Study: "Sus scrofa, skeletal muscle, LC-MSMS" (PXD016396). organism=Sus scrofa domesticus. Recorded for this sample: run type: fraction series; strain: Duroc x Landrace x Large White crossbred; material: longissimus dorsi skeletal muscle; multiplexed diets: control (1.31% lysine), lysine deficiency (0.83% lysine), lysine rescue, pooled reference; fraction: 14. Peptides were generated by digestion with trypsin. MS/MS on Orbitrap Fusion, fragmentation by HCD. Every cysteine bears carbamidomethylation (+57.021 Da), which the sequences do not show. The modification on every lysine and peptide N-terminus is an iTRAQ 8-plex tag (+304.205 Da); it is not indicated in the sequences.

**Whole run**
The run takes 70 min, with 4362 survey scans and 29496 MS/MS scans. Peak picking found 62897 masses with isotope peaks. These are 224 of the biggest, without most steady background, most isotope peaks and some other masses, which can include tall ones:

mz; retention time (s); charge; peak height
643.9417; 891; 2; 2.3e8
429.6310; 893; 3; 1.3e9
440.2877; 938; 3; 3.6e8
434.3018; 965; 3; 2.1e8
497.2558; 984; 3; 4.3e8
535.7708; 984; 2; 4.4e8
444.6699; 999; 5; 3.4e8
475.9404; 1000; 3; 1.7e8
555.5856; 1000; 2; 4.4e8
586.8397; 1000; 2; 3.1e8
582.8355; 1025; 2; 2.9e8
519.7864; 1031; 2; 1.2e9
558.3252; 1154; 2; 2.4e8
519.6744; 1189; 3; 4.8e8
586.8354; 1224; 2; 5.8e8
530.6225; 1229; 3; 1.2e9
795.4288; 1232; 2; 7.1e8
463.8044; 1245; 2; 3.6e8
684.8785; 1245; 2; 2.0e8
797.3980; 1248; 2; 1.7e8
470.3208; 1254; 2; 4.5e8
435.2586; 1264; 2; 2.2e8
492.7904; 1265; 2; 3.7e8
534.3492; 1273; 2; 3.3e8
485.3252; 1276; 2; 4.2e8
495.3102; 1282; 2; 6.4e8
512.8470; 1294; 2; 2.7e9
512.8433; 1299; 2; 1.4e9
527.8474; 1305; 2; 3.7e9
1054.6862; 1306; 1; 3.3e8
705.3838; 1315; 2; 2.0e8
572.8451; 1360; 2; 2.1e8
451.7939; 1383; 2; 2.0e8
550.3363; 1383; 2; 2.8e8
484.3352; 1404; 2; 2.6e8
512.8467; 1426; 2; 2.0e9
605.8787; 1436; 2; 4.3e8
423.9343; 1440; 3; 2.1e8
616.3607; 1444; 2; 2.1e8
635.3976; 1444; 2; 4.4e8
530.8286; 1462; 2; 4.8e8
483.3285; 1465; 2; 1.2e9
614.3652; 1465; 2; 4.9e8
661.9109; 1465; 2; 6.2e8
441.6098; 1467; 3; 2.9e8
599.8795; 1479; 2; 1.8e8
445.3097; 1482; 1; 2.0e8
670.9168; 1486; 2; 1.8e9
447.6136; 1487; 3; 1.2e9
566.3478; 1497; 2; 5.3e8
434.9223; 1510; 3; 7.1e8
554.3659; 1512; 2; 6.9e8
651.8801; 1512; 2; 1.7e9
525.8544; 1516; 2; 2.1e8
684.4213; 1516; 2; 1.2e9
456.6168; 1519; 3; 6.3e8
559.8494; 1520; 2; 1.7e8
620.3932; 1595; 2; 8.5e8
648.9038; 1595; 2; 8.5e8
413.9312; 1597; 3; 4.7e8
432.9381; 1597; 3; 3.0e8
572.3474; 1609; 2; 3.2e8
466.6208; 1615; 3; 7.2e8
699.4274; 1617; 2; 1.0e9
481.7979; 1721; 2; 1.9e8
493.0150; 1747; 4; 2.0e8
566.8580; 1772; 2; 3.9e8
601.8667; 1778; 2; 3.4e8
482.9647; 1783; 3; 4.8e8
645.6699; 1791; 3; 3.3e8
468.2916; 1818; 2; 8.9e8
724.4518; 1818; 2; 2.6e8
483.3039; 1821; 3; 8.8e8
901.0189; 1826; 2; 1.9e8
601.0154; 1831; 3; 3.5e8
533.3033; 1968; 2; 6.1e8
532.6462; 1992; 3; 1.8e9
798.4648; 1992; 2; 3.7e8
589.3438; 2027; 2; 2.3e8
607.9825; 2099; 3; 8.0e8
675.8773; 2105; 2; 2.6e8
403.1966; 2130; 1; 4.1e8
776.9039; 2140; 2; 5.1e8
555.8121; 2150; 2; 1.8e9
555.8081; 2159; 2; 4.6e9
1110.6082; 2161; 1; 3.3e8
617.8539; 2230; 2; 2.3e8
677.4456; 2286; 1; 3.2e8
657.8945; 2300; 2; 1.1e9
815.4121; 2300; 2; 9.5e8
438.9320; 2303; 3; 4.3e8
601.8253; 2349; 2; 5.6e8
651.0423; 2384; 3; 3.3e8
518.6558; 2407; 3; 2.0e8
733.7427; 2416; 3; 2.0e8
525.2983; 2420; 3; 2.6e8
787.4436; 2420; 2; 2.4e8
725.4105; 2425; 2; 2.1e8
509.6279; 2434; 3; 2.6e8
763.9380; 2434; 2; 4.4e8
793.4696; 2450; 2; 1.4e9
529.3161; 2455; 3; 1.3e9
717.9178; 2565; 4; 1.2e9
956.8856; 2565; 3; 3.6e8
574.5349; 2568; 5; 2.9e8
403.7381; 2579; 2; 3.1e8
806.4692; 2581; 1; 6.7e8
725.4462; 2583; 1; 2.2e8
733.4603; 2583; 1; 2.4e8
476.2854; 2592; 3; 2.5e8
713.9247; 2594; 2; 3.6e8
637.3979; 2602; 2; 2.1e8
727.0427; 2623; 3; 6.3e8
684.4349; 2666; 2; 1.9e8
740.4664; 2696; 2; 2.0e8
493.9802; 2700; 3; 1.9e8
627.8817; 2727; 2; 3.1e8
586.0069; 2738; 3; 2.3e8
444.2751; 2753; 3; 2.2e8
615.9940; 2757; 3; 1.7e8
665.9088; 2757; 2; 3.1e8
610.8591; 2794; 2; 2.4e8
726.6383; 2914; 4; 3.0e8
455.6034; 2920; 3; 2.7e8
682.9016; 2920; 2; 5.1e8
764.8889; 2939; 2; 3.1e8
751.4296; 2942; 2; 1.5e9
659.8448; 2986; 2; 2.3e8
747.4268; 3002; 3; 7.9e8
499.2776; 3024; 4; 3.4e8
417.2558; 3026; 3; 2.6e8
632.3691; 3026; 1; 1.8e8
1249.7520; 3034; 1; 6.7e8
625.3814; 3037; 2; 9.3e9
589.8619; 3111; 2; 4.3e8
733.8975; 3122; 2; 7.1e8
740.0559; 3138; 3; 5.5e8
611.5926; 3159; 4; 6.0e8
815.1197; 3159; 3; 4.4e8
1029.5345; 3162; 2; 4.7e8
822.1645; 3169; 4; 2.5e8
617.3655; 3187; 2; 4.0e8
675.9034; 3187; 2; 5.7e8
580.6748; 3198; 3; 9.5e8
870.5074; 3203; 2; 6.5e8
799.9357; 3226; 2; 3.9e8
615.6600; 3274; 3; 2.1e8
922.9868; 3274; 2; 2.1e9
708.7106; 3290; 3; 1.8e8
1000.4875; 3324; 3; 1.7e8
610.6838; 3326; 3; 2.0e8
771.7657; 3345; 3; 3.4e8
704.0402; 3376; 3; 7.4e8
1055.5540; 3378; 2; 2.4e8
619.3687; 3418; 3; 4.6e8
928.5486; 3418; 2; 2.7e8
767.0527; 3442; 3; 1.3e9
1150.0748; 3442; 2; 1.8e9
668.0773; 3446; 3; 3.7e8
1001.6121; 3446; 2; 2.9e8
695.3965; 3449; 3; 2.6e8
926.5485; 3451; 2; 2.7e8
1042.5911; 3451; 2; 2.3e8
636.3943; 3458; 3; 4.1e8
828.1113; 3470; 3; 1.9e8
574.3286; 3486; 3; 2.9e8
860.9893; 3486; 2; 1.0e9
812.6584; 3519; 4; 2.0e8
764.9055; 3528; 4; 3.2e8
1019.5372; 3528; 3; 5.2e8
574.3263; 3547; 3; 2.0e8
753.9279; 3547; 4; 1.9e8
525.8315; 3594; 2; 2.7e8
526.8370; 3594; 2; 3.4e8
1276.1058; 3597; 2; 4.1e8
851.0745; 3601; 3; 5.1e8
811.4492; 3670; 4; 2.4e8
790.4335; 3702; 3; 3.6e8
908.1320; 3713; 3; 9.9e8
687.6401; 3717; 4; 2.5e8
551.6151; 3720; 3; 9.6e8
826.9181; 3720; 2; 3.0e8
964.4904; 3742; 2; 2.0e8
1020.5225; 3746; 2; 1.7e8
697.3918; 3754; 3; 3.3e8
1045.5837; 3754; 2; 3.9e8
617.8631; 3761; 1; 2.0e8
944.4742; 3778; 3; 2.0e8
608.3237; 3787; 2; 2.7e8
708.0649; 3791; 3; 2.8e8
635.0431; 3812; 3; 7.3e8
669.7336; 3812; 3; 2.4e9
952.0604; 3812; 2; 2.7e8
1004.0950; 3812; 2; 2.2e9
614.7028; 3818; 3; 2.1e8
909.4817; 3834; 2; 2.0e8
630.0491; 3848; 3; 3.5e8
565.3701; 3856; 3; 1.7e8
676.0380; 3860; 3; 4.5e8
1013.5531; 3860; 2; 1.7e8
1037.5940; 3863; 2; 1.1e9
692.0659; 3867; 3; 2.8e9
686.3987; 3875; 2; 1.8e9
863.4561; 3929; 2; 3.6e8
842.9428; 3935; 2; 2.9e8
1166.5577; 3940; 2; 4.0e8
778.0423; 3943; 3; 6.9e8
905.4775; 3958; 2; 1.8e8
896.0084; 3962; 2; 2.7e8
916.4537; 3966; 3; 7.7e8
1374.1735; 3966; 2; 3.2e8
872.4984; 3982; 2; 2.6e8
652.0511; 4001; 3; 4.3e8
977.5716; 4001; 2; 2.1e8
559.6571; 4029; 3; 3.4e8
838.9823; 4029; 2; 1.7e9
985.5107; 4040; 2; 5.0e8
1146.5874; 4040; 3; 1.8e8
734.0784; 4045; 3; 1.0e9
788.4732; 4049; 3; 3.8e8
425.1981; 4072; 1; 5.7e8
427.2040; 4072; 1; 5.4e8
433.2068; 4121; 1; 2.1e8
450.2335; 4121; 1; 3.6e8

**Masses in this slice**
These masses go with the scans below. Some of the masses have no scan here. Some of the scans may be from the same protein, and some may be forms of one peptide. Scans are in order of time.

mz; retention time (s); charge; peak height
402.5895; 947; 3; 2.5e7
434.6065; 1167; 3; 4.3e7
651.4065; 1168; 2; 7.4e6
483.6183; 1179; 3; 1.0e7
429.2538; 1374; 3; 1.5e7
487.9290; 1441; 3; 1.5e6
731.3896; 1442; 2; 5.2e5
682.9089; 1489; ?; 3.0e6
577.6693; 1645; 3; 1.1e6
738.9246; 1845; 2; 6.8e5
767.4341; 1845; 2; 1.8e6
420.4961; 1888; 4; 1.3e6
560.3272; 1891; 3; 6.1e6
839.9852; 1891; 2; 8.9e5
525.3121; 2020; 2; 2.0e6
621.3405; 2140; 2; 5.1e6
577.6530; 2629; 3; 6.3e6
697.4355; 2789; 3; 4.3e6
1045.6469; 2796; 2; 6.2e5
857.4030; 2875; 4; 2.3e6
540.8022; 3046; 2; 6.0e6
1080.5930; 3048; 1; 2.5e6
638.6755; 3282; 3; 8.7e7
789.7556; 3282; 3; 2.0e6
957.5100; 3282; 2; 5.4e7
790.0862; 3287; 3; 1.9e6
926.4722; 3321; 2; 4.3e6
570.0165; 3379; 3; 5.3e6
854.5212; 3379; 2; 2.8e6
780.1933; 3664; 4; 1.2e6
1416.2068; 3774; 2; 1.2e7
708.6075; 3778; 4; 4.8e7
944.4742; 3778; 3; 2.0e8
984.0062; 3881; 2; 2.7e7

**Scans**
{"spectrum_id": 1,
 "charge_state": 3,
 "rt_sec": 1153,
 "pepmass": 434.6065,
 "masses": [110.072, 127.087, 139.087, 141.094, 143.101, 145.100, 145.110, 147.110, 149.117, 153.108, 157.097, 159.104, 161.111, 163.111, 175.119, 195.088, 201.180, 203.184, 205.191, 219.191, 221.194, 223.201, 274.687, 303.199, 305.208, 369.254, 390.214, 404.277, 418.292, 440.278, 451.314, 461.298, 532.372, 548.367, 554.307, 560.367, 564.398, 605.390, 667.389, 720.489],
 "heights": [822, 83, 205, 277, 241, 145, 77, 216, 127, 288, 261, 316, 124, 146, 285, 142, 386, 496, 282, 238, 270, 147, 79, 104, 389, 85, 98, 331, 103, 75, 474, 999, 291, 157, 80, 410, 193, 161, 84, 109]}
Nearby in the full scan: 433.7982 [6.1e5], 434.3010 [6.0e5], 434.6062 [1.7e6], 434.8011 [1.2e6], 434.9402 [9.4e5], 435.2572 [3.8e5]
Assigned peaks: 110.072 = H immonium; 274.687 = y2^2; 303.199 = y3^2; 305.208 = intact tag; 404.277 = b1; 451.314 = y1; 461.298 = b2; 532.372 = a3; 548.367 = y2; 560.367 = b3; 605.390 = y3
Proposed peptides:
  VGVHGPK - 98%
Source protein: Filamin C (FLNC, A0A8D0QL10)

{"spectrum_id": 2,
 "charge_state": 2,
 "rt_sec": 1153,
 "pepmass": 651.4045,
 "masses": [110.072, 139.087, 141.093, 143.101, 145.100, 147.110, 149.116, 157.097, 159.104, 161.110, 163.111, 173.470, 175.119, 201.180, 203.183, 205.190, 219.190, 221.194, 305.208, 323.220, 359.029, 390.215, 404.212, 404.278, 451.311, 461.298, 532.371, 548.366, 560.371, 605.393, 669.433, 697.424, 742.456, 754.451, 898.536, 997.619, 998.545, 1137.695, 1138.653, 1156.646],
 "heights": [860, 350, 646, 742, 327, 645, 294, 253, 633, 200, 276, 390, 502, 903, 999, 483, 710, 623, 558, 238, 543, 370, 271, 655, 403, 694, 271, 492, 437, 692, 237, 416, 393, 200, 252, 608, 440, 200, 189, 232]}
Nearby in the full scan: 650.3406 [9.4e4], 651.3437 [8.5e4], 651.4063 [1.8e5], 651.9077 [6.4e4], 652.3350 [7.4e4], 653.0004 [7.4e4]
The same neutral mass as scan 1, in a different charge state and at about the same time. Recurring here: that scan's b1, b2, b3, y1, y2 and y3.
Assigned peaks: 110.072 = H immonium; 305.208 = intact tag; 404.278 = b1; 451.311 = y1; 461.298 = b2; 532.371 = a3; 548.366 = y2; 560.371 = b3; 605.393 = y3; 669.433 = a4; 697.424 = b4; 742.456 = y4; 754.451 = b5; 898.536 = y6
Proposed peptides:
  VGVHGPK - 99%
Source protein: Filamin C (FLNC, A0A8D0QL10)

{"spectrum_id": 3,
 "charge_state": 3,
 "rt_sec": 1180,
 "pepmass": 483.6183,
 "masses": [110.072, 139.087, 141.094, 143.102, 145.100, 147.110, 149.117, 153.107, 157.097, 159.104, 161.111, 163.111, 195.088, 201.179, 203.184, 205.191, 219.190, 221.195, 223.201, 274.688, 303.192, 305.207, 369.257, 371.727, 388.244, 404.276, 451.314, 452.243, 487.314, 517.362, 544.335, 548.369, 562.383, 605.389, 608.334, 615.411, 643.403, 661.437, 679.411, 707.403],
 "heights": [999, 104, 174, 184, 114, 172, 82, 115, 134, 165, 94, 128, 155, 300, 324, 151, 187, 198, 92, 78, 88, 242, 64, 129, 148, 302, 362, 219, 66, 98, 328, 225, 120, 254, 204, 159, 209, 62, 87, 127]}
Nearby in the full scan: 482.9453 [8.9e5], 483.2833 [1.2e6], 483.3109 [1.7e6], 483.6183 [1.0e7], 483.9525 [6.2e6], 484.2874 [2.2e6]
Against scan 1, the neutral mass is about 147.04 Da heavier. Recurring here: that scan's y1, y2, y2^2 and y3. Moved by the same mass: that scan's b2 to 608.334 (b3 here), b3 to 707.403 (b4 here).
Assigned peaks: 110.072 = H immonium; 274.688 = y2^2; 371.727 = y4^2; 451.314 = y1; 452.243 = b1; 487.314 = b2-64; 544.335 = b3-64; 548.369 = y2; 605.389 = y3; 608.334 = b3; 643.403 = b4-64; 679.411 = a4; 707.403 = b4
Proposed peptides:
  M[Oxidation]VGVHGPK - 99%
Source protein: Filamin C (FLNC, A0A8D0QL10)

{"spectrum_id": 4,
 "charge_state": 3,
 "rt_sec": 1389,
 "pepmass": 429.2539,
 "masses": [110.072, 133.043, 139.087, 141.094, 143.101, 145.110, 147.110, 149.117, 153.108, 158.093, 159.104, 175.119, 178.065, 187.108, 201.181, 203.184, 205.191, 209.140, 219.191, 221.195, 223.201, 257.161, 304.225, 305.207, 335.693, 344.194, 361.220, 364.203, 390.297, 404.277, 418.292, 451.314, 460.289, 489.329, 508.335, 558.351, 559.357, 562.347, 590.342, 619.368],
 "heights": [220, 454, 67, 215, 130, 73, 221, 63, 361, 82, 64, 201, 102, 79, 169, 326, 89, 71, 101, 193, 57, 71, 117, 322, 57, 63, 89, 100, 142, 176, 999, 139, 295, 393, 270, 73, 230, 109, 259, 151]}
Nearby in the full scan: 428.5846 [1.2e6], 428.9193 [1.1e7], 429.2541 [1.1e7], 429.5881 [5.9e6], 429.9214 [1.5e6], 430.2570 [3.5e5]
Assigned peaks: 110.072 = H immonium; 158.093 = y1-17; 175.119 = y1; 257.161 = y2-17; 344.194 = y3-17; 361.220 = y3; 364.203 = b4^2; 404.277 = b1; 460.289 = y4; 559.357 = y5; 562.347 = a3; 590.342 = b3
Proposed peptides:
  VGEHVVSVR - 99%
Source protein: Filamin C (FLNC, A0A8D0QL10)

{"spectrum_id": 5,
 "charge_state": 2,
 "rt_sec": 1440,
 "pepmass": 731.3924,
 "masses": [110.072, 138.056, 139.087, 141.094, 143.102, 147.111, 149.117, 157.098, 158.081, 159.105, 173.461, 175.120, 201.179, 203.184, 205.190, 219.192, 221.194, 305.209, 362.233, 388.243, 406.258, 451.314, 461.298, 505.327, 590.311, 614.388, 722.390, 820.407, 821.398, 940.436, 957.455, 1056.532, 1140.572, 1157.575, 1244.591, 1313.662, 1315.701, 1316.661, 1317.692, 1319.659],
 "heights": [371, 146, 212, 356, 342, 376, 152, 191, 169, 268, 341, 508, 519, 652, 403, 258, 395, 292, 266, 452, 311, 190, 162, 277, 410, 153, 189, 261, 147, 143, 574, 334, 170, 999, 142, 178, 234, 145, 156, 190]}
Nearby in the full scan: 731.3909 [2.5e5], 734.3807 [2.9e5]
Assigned peaks: 110.072 = H immonium; 175.120 = y1; 406.258 = b1; 505.327 = b2; 590.311 = y4; 614.388 = a3; 722.390 = precursor-18^2; 820.407 = y6; 940.436 = y7-17; 957.455 = y7; 1056.532 = y8
Proposed peptides:
  TVHTEWTQR - 98%
Source protein: Acylamino-acid-releasing enzyme (APEH, P19205)

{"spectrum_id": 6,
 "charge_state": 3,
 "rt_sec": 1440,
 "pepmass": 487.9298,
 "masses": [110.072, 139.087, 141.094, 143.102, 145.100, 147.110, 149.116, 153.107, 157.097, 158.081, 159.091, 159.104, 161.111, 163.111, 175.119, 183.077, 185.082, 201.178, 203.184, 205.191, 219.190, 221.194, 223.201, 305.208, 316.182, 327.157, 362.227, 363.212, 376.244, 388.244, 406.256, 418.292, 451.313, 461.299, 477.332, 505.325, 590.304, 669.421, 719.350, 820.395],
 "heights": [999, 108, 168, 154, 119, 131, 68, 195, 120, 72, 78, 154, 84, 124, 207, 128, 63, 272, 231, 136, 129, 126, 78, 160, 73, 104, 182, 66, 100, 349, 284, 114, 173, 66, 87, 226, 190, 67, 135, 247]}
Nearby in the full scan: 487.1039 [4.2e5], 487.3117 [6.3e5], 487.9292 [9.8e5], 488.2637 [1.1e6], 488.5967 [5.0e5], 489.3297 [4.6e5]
Same neutral mass as scan 5, at another charge and at about the same time. Shared peaks include that scan's b1, b2, y1, y4 and y6.
Assigned peaks: 110.072 = H immonium; 159.091 = W immonium; 175.119 = y1; 363.212 = b4-18^2; 406.256 = b1; 477.332 = a2; 505.325 = b2; 590.304 = y4; 719.350 = y5; 820.395 = y6
Proposed peptides:
  TVHTEWTQR - 99%
Source protein: Acylamino-acid-releasing enzyme (APEH, P19205)

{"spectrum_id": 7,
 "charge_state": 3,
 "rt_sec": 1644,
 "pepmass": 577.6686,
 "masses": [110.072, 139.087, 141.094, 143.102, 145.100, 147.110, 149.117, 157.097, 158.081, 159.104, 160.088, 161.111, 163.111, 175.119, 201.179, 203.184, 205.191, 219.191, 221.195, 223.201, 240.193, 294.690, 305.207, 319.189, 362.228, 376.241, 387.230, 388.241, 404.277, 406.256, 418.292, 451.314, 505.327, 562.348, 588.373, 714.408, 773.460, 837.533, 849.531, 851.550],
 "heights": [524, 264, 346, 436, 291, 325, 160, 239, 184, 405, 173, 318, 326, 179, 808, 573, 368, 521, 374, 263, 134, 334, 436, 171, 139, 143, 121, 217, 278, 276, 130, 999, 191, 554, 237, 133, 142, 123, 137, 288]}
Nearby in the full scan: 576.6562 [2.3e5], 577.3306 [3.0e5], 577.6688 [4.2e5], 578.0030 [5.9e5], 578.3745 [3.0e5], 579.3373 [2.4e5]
Assigned peaks: 110.072 = H immonium; 294.690 = y2^2; 387.230 = y5^2; 406.256 = b1; 451.314 = y1; 505.327 = b2; 562.348 = b3; 588.373 = y2; 773.460 = y5
Proposed peptides:
  TVGPLGEGGAHK - 99%
Source protein: Filamin C (FLNC, A0A8D0QL10)

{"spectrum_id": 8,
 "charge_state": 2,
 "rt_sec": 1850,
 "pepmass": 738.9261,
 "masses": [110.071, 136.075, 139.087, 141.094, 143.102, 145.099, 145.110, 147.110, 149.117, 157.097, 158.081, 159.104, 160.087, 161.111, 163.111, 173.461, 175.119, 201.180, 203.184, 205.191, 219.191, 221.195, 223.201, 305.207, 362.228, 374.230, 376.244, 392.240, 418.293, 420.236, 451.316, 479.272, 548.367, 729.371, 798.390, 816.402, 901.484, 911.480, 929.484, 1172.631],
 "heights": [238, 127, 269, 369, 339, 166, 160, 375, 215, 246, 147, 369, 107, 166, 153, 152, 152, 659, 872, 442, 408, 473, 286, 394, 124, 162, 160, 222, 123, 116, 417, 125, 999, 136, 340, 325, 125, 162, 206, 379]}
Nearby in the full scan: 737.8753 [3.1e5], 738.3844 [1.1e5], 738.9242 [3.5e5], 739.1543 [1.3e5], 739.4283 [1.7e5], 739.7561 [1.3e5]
Assigned peaks: 136.075 = Y immonium; 392.240 = b1; 451.316 = y1; 479.272 = b2; 548.367 = y2; 729.371 = b4; 798.390 = b5-18; 816.402 = b5; 901.484 = a6; 911.480 = b6-18; 929.484 = b6
Proposed peptides:
  SSYSSIPK - 99%
Source protein: Filamin C (FLNC, A0A8D0QL10)

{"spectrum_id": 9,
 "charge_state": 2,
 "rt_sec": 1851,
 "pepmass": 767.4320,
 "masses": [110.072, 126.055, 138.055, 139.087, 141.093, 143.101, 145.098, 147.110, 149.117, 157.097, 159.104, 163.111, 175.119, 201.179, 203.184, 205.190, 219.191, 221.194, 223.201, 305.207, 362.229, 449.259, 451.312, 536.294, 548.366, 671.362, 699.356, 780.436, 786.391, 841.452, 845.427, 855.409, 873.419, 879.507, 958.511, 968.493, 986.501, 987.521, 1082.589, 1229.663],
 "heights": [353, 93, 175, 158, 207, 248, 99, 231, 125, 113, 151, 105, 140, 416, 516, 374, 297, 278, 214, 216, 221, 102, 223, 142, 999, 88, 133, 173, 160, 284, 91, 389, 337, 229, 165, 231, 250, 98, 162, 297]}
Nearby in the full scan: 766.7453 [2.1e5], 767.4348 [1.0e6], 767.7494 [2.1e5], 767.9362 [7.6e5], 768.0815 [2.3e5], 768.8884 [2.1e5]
Relative to scan 8, the neutral mass is about 57.01 Da heavier. The two peak together, so the shorter may have broken off the longer in the ion source. Recurring here: that scan's y1 and y2. Shifted by that mass: scan 8's b1 to 449.259 (b2 here), b2 to 536.294 (b3 here), b4 to 786.391 (b5 here), b5 to 873.419 (b6 here), b6 to 986.501 (b7 here).
Assigned peaks: 305.207 = intact tag; 362.229 = b1; 449.259 = b2; 451.312 = y1; 536.294 = b3; 548.366 = y2; 671.362 = a4; 699.356 = b4; 786.391 = b5; 845.427 = a6; 855.409 = b6-18; 873.419 = b6; 958.511 = a7; 968.493 = b7-18; 986.501 = b7
Proposed peptides:
  GSSYSSIPK - 99%
Source protein: Filamin C (FLNC, A0A8D0QL10)

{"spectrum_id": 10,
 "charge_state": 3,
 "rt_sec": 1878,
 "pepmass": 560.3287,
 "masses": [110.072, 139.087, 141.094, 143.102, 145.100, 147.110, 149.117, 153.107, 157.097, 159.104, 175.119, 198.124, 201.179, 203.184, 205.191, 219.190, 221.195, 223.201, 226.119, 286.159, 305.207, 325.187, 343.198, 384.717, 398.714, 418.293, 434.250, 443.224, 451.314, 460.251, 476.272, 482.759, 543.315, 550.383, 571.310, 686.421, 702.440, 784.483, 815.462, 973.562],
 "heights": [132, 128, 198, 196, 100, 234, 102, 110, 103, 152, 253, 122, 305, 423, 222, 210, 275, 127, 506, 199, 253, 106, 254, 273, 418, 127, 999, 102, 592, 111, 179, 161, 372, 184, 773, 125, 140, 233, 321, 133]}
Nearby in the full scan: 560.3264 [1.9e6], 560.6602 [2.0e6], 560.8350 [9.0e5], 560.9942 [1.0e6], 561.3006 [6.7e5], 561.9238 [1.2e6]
Assigned peaks: 110.072 = H immonium; 198.124 = internal-PQ-28; 226.119 = internal-PQ; 286.159 = b2^2; 325.187 = internal-PQV; 398.714 = b4^2; 434.250 = b1; 451.314 = y1; 482.759 = b6-18^2; 543.315 = a2; 550.383 = y2; 571.310 = b2; 784.483 = y4
Proposed peptides:
  EHPQVSFVK - 99%
Source protein: Glutaredoxin 3 (A0A8D1IYL5)

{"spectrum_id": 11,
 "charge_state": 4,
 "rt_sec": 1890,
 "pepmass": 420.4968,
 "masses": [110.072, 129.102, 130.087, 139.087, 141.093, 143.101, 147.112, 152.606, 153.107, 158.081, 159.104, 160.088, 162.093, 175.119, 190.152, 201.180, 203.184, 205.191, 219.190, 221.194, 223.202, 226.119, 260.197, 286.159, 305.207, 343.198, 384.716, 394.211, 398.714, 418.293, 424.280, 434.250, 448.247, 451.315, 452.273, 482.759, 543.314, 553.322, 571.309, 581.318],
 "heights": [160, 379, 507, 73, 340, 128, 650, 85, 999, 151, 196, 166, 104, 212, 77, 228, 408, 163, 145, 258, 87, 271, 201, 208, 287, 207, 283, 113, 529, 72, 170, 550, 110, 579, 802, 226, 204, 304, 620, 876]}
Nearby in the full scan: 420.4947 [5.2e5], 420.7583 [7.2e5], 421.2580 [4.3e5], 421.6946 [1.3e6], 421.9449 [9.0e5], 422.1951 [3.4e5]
The same neutral mass as scan 10, in a different charge state and at about the same time. Recurring here: scan 10's b1, b2, b2^2, b4^2 and y1.
Assigned peaks: 110.072 = H immonium; 286.159 = b2^2; 398.714 = b4^2; 434.250 = b1; 448.247 = b5^2; 451.315 = y1; 482.759 = b6-18^2; 543.314 = a2; 571.309 = b2
Proposed peptides:
  EHPQVSFVK - 99%
Source protein: Glutaredoxin 3 (A0A8D1IYL5)

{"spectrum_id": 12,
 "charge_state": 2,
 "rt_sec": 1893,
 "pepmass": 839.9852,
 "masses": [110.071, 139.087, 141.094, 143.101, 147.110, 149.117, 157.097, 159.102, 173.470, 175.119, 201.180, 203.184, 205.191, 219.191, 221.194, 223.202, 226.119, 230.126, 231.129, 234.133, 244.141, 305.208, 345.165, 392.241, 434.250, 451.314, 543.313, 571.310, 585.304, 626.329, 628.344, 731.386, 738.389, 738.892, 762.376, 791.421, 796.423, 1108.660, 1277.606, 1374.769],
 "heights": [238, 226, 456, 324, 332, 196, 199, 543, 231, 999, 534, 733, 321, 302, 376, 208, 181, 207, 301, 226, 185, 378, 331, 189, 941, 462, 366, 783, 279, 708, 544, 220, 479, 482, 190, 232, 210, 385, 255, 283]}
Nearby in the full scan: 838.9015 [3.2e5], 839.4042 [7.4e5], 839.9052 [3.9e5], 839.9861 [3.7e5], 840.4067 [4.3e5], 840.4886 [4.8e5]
The same neutral mass as scan 11, in a different charge state and at about the same time. The peaks in common include that scan's b1, b2 and y1.
Assigned peaks: 110.071 = H immonium; 305.208 = intact tag; 434.250 = b1; 451.314 = y1; 543.313 = a2; 571.310 = b2; 796.423 = b4; 1108.660 = y7
Proposed peptides:
  EHPQVSFVK - 99%
Source protein: Glutaredoxin 3 (A0A8D1IYL5)

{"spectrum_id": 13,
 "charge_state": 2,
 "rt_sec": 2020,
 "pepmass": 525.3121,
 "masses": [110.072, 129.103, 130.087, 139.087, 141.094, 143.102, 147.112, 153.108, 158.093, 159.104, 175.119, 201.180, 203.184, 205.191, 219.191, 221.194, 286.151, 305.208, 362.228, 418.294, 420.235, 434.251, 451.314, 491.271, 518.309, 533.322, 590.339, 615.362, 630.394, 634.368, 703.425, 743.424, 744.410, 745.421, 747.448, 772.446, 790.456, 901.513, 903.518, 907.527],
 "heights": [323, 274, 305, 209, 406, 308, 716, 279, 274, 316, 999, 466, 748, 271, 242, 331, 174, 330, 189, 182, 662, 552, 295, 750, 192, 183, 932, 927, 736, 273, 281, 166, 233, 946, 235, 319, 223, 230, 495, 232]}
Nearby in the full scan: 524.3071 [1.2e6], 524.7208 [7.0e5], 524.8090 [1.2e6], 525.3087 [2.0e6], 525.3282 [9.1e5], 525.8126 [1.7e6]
Assigned peaks: 158.093 = y1-17; 175.119 = y1; 286.151 = y3-17; 420.235 = b1; 533.322 = b2; 630.394 = y6; 634.368 = b3; 747.448 = b4
Proposed peptides:
  DLTLAGR - 98%
Source protein: Aspartyl aminopeptidase (DNPEP, A0A8D2C657)

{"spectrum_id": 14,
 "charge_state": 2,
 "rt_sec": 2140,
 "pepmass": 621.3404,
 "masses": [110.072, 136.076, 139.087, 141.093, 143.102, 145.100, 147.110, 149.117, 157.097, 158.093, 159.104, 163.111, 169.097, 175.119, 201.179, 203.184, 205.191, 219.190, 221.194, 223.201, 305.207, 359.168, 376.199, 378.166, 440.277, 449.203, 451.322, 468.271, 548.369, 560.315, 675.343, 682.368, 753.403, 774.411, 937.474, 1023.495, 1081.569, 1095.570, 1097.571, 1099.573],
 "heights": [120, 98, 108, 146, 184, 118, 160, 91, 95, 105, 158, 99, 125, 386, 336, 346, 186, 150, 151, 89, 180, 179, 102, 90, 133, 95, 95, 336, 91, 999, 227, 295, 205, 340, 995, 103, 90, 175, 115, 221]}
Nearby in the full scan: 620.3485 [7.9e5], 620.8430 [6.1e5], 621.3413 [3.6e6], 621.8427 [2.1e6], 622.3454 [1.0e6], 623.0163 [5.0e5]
Assigned peaks: 136.076 = Y immonium; 158.093 = y1-17; 175.119 = y1; 359.168 = y3-17; 376.199 = y3; 440.277 = a1; 468.271 = b1; 560.315 = y5; 675.343 = y6; 682.368 = b3; 753.403 = b4; 774.411 = y7
Proposed peptides:
  YVDAINSR - 99%
Source protein: Filamin C (FLNC, A0A8D0QL10)

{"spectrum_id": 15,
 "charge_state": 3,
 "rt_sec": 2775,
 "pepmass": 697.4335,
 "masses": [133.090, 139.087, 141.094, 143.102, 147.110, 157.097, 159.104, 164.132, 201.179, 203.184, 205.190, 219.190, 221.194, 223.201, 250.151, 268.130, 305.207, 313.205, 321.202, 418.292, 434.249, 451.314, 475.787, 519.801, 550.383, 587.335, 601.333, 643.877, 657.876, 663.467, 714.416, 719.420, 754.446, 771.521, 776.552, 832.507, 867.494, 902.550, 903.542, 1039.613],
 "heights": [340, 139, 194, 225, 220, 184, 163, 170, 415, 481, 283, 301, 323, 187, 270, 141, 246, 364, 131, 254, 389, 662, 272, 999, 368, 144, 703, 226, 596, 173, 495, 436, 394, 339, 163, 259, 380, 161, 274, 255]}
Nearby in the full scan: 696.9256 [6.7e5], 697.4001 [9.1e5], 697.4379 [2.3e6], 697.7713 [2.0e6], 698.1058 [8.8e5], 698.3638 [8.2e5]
Assigned peaks: 434.249 = b1; 451.314 = y1; 519.801 = b4^2; 550.383 = y2; 601.333 = b5^2; 657.876 = b6^2; 663.467 = y3; 714.416 = b7^2; 776.552 = y4
Proposed peptides:
  EKGDYILIVK - 99%
Source protein: Filamin C (FLNC, A0A8D0QL10)

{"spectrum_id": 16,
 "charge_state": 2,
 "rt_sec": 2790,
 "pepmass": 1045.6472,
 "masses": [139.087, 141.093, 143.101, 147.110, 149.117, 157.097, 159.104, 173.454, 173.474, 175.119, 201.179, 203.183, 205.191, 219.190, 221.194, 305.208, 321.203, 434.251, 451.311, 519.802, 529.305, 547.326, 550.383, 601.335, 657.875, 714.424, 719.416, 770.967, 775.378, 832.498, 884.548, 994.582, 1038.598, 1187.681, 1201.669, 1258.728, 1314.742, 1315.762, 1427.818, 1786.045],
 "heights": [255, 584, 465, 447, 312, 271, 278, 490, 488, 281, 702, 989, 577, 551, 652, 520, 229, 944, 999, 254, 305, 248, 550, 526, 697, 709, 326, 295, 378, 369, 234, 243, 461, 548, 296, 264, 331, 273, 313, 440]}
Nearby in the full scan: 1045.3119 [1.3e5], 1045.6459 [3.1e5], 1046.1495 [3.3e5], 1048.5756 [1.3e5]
Same neutral mass as scan 15, in a different charge state and at about the same time. Recurring here: that scan's b1, b5^2, b6^2, b7^2, y1 and y2.
Assigned peaks: 305.208 = intact tag; 434.251 = b1; 451.311 = y1; 550.383 = y2; 601.335 = b5^2; 657.875 = b6^2; 714.424 = b7^2; 770.967 = b8^2; 1038.598 = b4; 1201.669 = b5; 1314.742 = b6; 1427.818 = b7
Proposed peptides:
  EKGDYILIVK - 99%
Source protein: Filamin C (FLNC, A0A8D0QL10)

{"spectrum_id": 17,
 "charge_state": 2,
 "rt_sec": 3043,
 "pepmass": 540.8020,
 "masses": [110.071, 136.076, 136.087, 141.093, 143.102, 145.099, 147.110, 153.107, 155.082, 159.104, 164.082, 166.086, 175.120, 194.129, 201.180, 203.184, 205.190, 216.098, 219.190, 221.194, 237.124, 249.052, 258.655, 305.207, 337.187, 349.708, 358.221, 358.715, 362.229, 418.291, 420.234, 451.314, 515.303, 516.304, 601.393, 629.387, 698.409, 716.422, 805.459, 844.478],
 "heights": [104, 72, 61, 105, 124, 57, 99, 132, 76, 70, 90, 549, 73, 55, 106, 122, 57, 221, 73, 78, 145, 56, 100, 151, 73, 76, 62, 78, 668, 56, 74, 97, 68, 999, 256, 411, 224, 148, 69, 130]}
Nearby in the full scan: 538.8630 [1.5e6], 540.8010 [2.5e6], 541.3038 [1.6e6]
Assigned peaks: 155.082 = internal-PG; 166.086 = y1; 216.098 = internal-SQ; 237.124 = y2; 362.229 = b1; 516.304 = b3; 601.393 = a4; 629.387 = b4; 698.409 = b5-18; 716.422 = b5; 844.478 = b6
Proposed peptides:
  GPGLSQAF - 99%
Source protein: Filamin C (FLNC, A0A8D0QL10)

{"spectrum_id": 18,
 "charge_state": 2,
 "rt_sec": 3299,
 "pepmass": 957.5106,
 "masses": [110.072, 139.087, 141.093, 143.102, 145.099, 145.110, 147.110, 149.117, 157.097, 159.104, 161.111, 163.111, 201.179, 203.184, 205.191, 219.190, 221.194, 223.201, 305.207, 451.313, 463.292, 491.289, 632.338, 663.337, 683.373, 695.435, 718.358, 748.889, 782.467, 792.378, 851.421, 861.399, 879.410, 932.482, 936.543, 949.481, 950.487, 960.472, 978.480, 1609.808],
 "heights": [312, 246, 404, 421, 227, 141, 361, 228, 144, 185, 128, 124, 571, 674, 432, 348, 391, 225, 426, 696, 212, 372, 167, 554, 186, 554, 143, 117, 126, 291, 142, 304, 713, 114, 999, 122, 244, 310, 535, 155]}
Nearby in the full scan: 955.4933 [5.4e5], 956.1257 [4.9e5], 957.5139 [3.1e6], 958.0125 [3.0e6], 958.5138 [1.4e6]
Assigned peaks: 451.313 = y1; 463.292 = a1; 491.289 = b1; 663.337 = b3; 695.435 = y3; 782.467 = y4; 792.378 = b4; 851.421 = a5; 861.399 = b5-18; 879.410 = b5; 936.543 = y6; 950.487 = a6; 960.472 = b6-18; 978.480 = b6
Proposed peptides:
  WGDESVPGSPFK - 99%
Source protein: Filamin C (FLNC, A0A8D0QL10)

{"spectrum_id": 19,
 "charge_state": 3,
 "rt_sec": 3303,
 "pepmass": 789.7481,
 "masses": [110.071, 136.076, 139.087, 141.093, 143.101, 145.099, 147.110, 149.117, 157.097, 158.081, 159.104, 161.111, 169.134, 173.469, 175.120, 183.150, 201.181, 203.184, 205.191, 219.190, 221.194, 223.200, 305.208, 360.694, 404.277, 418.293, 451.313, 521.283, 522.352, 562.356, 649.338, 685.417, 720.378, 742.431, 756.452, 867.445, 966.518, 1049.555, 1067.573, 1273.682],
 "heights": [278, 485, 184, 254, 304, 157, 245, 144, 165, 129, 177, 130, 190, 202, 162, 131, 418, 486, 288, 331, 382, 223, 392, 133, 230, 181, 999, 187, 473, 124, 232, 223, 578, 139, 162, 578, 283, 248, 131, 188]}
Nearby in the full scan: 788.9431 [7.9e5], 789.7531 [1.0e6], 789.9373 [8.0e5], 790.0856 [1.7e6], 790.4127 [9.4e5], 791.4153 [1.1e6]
Assigned peaks: 136.076 = Y immonium; 305.208 = intact tag; 451.313 = y1; 521.283 = b2; 522.352 = y2; 649.338 = b3; 685.417 = y3; 720.378 = b4; 756.452 = y4; 867.445 = b5; 966.518 = b6; 1049.555 = b7-18; 1067.573 = b7
Proposed peptides:
  TDQAFVTLTTNDAYAK - 90%
Source protein: glycogenin glucosyltransferase (A0A480PWJ1)

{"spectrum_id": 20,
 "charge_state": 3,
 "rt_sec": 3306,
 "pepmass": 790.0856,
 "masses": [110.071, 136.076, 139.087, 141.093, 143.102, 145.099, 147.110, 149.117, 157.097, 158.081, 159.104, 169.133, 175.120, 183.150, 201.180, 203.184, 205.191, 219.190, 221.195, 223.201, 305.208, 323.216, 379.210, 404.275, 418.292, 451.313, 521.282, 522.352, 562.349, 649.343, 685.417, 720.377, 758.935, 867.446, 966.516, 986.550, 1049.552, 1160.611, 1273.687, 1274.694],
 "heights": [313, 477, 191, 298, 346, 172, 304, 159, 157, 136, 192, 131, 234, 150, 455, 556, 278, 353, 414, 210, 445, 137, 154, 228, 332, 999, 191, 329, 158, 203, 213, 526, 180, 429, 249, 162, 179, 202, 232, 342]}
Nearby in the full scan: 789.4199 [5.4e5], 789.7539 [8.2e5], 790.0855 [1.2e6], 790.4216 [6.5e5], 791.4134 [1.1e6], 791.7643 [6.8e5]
Compared with scan 19, the neutral mass is about 1.01 Da heavier. Shared peaks include scan 19's b2, b3, b4, b5, b6, y1, y2 and y3.
Assigned peaks: 136.076 = Y immonium; 451.313 = y1; 521.282 = b2; 522.352 = y2; 649.343 = b3; 685.417 = y3; 720.377 = b4; 867.446 = b5; 966.516 = b6; 1049.552 = b7-18
Proposed peptides:
  TDQAFVTLTTN[Deamidated]DAYAK - 60%
  TDQAFVTLTTNDAYAK picked at isotope +1 - 30%
Deamidation and a 13C precursor both add about 1 Da.
Source protein: glycogenin glucosyltransferase (A0A480PWJ1)

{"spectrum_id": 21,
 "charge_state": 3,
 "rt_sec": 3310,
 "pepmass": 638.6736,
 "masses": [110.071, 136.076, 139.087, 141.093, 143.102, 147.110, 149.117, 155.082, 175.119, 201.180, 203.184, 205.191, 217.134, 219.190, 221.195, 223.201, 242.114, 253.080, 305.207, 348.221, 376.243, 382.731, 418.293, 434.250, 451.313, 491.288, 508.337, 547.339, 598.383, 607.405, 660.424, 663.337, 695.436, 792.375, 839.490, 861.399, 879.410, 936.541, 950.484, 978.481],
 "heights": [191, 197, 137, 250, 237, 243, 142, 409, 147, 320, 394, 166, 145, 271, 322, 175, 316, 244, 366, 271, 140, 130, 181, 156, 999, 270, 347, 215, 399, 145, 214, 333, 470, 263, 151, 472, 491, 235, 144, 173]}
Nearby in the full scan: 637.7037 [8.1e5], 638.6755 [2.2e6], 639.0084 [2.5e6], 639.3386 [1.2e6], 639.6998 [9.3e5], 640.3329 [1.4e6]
Same neutral mass as scan 18, at another charge and at about the same time. Recurring here: that scan's b1, b3, b4, b5, b6, y1, y3 and y6.
Assigned peaks: 155.082 = internal-PG; 242.114 = internal-PGS; 348.221 = y3^2; 382.731 = y4-18^2; 451.313 = y1; 491.288 = b1; 598.383 = y2; 663.337 = b3; 695.436 = y3; 792.375 = b4; 839.490 = y5; 861.399 = b5-18; 879.410 = b5; 936.541 = y6; 950.484 = a6; 978.481 = b6
Proposed peptides:
  WGDESVPGSPFK - 99%
Source protein: Filamin C (FLNC, A0A8D0QL10)

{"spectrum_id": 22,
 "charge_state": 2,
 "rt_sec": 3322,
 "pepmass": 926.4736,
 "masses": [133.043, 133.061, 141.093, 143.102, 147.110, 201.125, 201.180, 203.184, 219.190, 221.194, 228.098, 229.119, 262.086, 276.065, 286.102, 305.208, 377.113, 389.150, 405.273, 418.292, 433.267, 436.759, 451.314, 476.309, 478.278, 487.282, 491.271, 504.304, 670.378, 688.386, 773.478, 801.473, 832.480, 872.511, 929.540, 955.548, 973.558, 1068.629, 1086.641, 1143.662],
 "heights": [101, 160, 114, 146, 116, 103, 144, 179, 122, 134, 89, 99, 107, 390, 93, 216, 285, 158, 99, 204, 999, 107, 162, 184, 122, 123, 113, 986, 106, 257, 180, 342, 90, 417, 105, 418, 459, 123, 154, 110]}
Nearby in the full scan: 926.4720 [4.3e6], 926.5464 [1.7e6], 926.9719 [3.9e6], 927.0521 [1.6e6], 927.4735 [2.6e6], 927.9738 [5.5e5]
Assigned peaks: 133.043 = C(cam) immonium; 133.061 = y1; 229.119 = y2-17; 262.086 = internal-TC; 276.065 = internal-CD; 377.113 = internal-TCD; 389.150 = internal-CDL; 405.273 = a1; 433.267 = b1; 476.309 = a2; 487.282 = b2-17; 504.304 = b2; 670.378 = b4-18; 688.386 = b4; 773.478 = a5; 801.473 = b5; 872.511 = b6; 955.548 = b7-18; 973.558 = b7; 1068.629 = b8-18; 1086.641 = b8; 1143.662 = b9
Proposed peptides:
  QAPSIATIGSTCDLN - 99%
Source protein: Filamin C (FLNC, A0A8D0QL10)

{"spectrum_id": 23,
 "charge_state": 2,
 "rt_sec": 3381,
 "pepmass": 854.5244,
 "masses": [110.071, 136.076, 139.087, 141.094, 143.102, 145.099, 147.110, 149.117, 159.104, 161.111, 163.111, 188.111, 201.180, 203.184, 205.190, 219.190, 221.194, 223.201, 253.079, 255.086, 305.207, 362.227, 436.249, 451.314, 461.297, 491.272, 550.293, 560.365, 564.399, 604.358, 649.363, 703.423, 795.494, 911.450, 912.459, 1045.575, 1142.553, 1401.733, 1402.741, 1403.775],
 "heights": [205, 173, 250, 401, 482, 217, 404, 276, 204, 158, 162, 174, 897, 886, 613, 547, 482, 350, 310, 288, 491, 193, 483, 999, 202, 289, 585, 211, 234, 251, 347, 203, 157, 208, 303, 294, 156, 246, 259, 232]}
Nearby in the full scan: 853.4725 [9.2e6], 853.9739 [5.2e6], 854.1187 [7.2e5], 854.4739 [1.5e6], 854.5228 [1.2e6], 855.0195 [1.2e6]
Assigned peaks: 362.227 = b1; 451.314 = y1; 491.272 = b2; 604.358 = b3; 703.423 = b4; 1045.575 = b8
Proposed peptides:
  GELVGGLDIVK - 98%
Source protein: Glutaredoxin 3 (A0A8D1IYL5)

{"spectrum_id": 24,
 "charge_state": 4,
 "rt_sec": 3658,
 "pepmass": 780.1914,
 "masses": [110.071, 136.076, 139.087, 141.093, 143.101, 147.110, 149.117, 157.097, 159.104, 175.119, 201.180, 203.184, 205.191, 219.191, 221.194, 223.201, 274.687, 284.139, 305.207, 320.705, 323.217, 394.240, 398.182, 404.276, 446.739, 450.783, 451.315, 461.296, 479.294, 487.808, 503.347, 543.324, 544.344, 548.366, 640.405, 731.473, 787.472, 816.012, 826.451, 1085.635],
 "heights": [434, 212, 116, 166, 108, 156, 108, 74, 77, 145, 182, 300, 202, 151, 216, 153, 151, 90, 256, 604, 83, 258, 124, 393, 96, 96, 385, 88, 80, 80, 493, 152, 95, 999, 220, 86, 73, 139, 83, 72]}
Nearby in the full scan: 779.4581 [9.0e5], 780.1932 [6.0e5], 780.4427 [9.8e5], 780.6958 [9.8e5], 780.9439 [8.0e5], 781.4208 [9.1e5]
Assigned peaks: 110.071 = H immonium; 136.076 = Y immonium; 274.687 = y2^2; 284.139 = internal-PW; 320.705 = b3^2; 394.240 = b4^2; 398.182 = internal-PWN; 404.276 = b1; 450.783 = b5^2; 451.315 = y1; 479.294 = b6^2; 503.347 = b2; 543.324 = b7^2; 544.344 = b9^3; 548.366 = y2; 640.405 = b3; 787.472 = b4; 816.012 = b9^2; 826.451 = y4; 1085.635 = b7
Proposed peptides:
  VVHFLGQIKPWNYTYDPK - 99%
Source protein: glycogenin glucosyltransferase (A0A480PWJ1)

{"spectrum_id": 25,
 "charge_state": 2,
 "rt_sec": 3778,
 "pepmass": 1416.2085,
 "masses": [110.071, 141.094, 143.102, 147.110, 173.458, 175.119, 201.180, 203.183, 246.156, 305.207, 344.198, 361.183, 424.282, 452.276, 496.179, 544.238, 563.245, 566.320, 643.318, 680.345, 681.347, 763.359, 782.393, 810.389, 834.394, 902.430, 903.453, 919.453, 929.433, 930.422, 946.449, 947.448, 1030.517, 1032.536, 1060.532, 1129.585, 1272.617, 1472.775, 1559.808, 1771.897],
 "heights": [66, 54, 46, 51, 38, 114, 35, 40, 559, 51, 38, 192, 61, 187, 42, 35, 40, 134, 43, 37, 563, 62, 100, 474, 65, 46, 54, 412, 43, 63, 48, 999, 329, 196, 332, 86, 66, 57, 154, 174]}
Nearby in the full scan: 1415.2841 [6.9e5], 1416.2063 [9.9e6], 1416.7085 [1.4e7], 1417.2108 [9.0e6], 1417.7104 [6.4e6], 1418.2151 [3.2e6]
Assigned peaks: 110.071 = H immonium; 175.119 = y1; 246.156 = y2; 344.198 = internal-PFV; 361.183 = y3; 424.282 = a1; 452.276 = b1; 496.179 = internal-NDEH; 544.238 = internal-PDSPF; 563.245 = y5; 566.320 = b2; 681.347 = b3; 763.359 = y7; 782.393 = a4; 810.389 = b4; 834.394 = y8; 919.453 = a5; 930.422 = b5-17; 947.448 = b5; 1030.517 = y10; 1032.536 = a6; 1060.532 = b6; 1129.585 = y11; 1272.617 = b8; 1472.775 = y14; 1559.808 = y15; 1771.897 = y17
Proposed peptides:
  FNDEHIPDSPFVVPVASLSDDAR - 99%
Source protein: Filamin C (FLNC, A0A8D0QL10)

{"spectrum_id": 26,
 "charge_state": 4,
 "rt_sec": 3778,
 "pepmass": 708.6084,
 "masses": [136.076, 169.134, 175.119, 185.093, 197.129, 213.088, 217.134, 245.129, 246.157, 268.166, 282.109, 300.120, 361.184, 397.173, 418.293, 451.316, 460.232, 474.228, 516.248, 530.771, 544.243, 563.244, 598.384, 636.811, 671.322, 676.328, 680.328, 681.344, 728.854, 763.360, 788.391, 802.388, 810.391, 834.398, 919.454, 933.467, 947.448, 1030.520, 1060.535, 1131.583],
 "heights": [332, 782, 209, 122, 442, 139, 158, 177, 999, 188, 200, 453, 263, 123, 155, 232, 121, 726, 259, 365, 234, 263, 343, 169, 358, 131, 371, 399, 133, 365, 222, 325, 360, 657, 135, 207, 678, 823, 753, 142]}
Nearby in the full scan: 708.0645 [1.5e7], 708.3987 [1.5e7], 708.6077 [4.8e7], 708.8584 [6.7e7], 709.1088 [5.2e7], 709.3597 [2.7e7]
The same neutral mass as scan 25, at another charge and at about the same time. Recurring here: scan 25's b6, y1, y2, y3, y5, y7, y8 and y10.
Assigned peaks: 169.134 = internal-VP-28; 175.119 = y1; 185.093 = internal-SP; 197.129 = internal-VP; 213.088 = internal-PD; 217.134 = internal-PF-28; 245.129 = internal-PF; 246.157 = y2; 268.166 = internal-PVA; 282.109 = internal-PDS-18; 300.120 = internal-PDS; 361.184 = y3; 397.173 = internal-PDSP; 474.228 = b5^2; 530.771 = b6^2; 544.243 = internal-PDSPF; 563.244 = y5; 636.811 = b8^2; 671.322 = b9-18^2; 676.328 = y6; 680.328 = b9^2; 681.344 = b3; 728.854 = b10^2; 763.360 = y7; 802.388 = b11^2; 810.391 = b4; 834.398 = y8; 919.454 = a5; 933.467 = y9; 947.448 = b5; 1030.520 = y10; 1060.535 = b6
Proposed peptides:
  FNDEHIPDSPFVVPVASLSDDAR - 99%
Source protein: Filamin C (FLNC, A0A8D0QL10)

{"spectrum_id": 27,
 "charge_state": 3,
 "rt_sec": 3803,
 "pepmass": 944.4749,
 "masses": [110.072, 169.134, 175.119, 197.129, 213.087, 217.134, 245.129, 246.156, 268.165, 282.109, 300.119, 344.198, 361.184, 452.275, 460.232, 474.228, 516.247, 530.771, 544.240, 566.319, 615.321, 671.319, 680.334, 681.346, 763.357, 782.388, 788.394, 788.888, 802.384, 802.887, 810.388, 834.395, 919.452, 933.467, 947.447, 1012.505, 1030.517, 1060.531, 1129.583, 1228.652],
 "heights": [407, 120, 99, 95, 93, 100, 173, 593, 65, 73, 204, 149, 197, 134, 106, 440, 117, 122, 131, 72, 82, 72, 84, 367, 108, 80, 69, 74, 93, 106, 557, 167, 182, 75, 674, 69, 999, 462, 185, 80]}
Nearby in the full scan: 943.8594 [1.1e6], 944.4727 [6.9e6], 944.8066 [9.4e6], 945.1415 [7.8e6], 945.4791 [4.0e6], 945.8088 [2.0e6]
Same neutral mass as scan 25, in a different charge state and at about the same time. Recurring here: that scan's b6, y1, y2, y3, y7, y8, y10 and y11.
Assigned peaks: 110.072 = H immonium; 169.134 = internal-VP-28; 175.119 = y1; 197.129 = internal-VP; 213.087 = internal-PD; 217.134 = internal-PF-28; 245.129 = internal-PF; 246.156 = y2; 268.165 = internal-PVA; 282.109 = internal-PDS-18; 300.119 = internal-PDS; 344.198 = internal-PFV; 361.184 = y3; 452.275 = b1; 474.228 = b5^2; 530.771 = b6^2; 544.240 = internal-PDSPF; 566.319 = b2; 671.319 = b9-18^2; 680.334 = b9^2; 681.346 = b3; 763.357 = y7; 802.384 = b11^2; 802.887 = b11^2 iso1; 810.388 = b4; 834.395 = y8; 919.452 = a5; 933.467 = y9; 947.447 = b5; 1012.505 = y10-18; 1030.517 = y10; 1060.531 = b6; 1129.583 = y11; 1228.652 = y12
Proposed peptides:
  FNDEHIPDSPFVVPVASLSDDAR - 99%
Source protein: Filamin C (FLNC, A0A8D0QL10)

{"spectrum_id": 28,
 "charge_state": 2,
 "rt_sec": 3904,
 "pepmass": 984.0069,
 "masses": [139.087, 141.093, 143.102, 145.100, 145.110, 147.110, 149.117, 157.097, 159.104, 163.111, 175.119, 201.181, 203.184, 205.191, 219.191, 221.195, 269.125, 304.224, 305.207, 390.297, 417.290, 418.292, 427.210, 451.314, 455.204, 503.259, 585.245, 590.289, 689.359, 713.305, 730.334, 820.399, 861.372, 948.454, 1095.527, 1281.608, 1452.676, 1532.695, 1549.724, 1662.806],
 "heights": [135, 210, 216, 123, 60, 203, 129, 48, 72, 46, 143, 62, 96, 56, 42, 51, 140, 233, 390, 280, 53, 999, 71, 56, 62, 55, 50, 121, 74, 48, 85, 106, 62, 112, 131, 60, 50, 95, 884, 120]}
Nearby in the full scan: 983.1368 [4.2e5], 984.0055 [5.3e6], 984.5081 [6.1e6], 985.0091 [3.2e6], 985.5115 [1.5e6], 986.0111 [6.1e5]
Assigned peaks: 175.119 = y1; 269.125 = internal-PGN; 455.204 = internal-PGNW; 503.259 = y4; 590.289 = y5; 689.359 = y6; 730.334 = internal-PGNWFQ; 820.399 = y7; 948.454 = y8; 1095.527 = y9; 1281.608 = y10; 1452.676 = y12; 1532.695 = y13-17; 1549.724 = y13
Proposed peptides:
  IPGNWFQMVSAQER - 99%
Source protein: Filamin C (FLNC, A0A8D0QL10)

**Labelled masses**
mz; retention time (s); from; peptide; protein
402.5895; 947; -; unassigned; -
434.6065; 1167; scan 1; VGVHGPK; FLNC
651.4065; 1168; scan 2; VGVHGPK; FLNC
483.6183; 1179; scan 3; M[Oxidation]VGVHGPK; FLNC
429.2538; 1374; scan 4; VGEHVVSVR; FLNC
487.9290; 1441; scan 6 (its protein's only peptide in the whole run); TVHTEWTQR; APEH (rests on one peptide)
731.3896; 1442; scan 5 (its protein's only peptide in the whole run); TVHTEWTQR; APEH (rests on one peptide)
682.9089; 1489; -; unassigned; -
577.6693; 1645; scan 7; TVGPLGEGGAHK; FLNC
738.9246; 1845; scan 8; SSYSSIPK; FLNC
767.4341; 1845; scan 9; GSSYSSIPK; FLNC
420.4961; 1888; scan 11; EHPQVSFVK; Glutaredoxin 3 (A0A8D1IYL5)
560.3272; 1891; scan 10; EHPQVSFVK; Glutaredoxin 3 (A0A8D1IYL5)
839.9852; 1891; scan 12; EHPQVSFVK; Glutaredoxin 3 (A0A8D1IYL5)
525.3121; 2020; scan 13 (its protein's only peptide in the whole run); DLTLAGR; DNPEP (rests on one peptide)
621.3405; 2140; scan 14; YVDAINSR; FLNC
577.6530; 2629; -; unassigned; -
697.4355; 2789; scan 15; EKGDYILIVK; FLNC
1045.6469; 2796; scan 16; EKGDYILIVK; FLNC
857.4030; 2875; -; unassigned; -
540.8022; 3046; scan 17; GPGLSQAF; FLNC
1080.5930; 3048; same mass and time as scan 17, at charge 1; GPGLSQAF; FLNC
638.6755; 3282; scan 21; WGDESVPGSPFK; FLNC
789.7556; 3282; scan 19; TDQAFVTLTTNDAYAK; glycogenin glucosyltransferase (A0A480PWJ1)
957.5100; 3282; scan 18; WGDESVPGSPFK; FLNC
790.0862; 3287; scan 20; TDQAFVTLTTN[Deamidated]DAYAK (uncertain); glycogenin glucosyltransferase (A0A480PWJ1)
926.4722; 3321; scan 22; QAPSIATIGSTCDLN; FLNC
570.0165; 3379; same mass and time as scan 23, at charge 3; GELVGGLDIVK; Glutaredoxin 3 (A0A8D1IYL5)
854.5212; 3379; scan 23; GELVGGLDIVK; Glutaredoxin 3 (A0A8D1IYL5)
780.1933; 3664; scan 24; VVHFLGQIKPWNYTYDPK; glycogenin glucosyltransferase (A0A480PWJ1)
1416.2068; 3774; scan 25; FNDEHIPDSPFVVPVASLSDDAR; FLNC
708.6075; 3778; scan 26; FNDEHIPDSPFVVPVASLSDDAR; FLNC
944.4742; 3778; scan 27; FNDEHIPDSPFVVPVASLSDDAR; FLNC
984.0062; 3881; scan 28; IPGNWFQMVSAQER; FLNC

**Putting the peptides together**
- Scans 1, 2, 3, 4, 7, 8, 9, 14, 15, 16, 17, 18, 21, 22, 25, 26, 27 and 28: 13 peptides of Filamin C (FLNC, A0A8D0QL10). These scans cover residues 1869-1876, 2026-2034, 2159-2173, 2176-2189, 2321-2332, 2403-2425, 2638-2646, 2658-2665, 2685-2692 and 2716-2737 of its 2741 residues.
- Scans 10, 11, 12 and 23: 2 peptides of Glutaredoxin 3 (A0A8D1IYL5). These scans cover residues 58-66 and 308-318 of its 468 residues.
- Scans 19, 20 and 24: 2 peptides of glycogenin glucosyltransferase (A0A480PWJ1). These scans cover residues 2-17 and 210-227 of its 350 residues.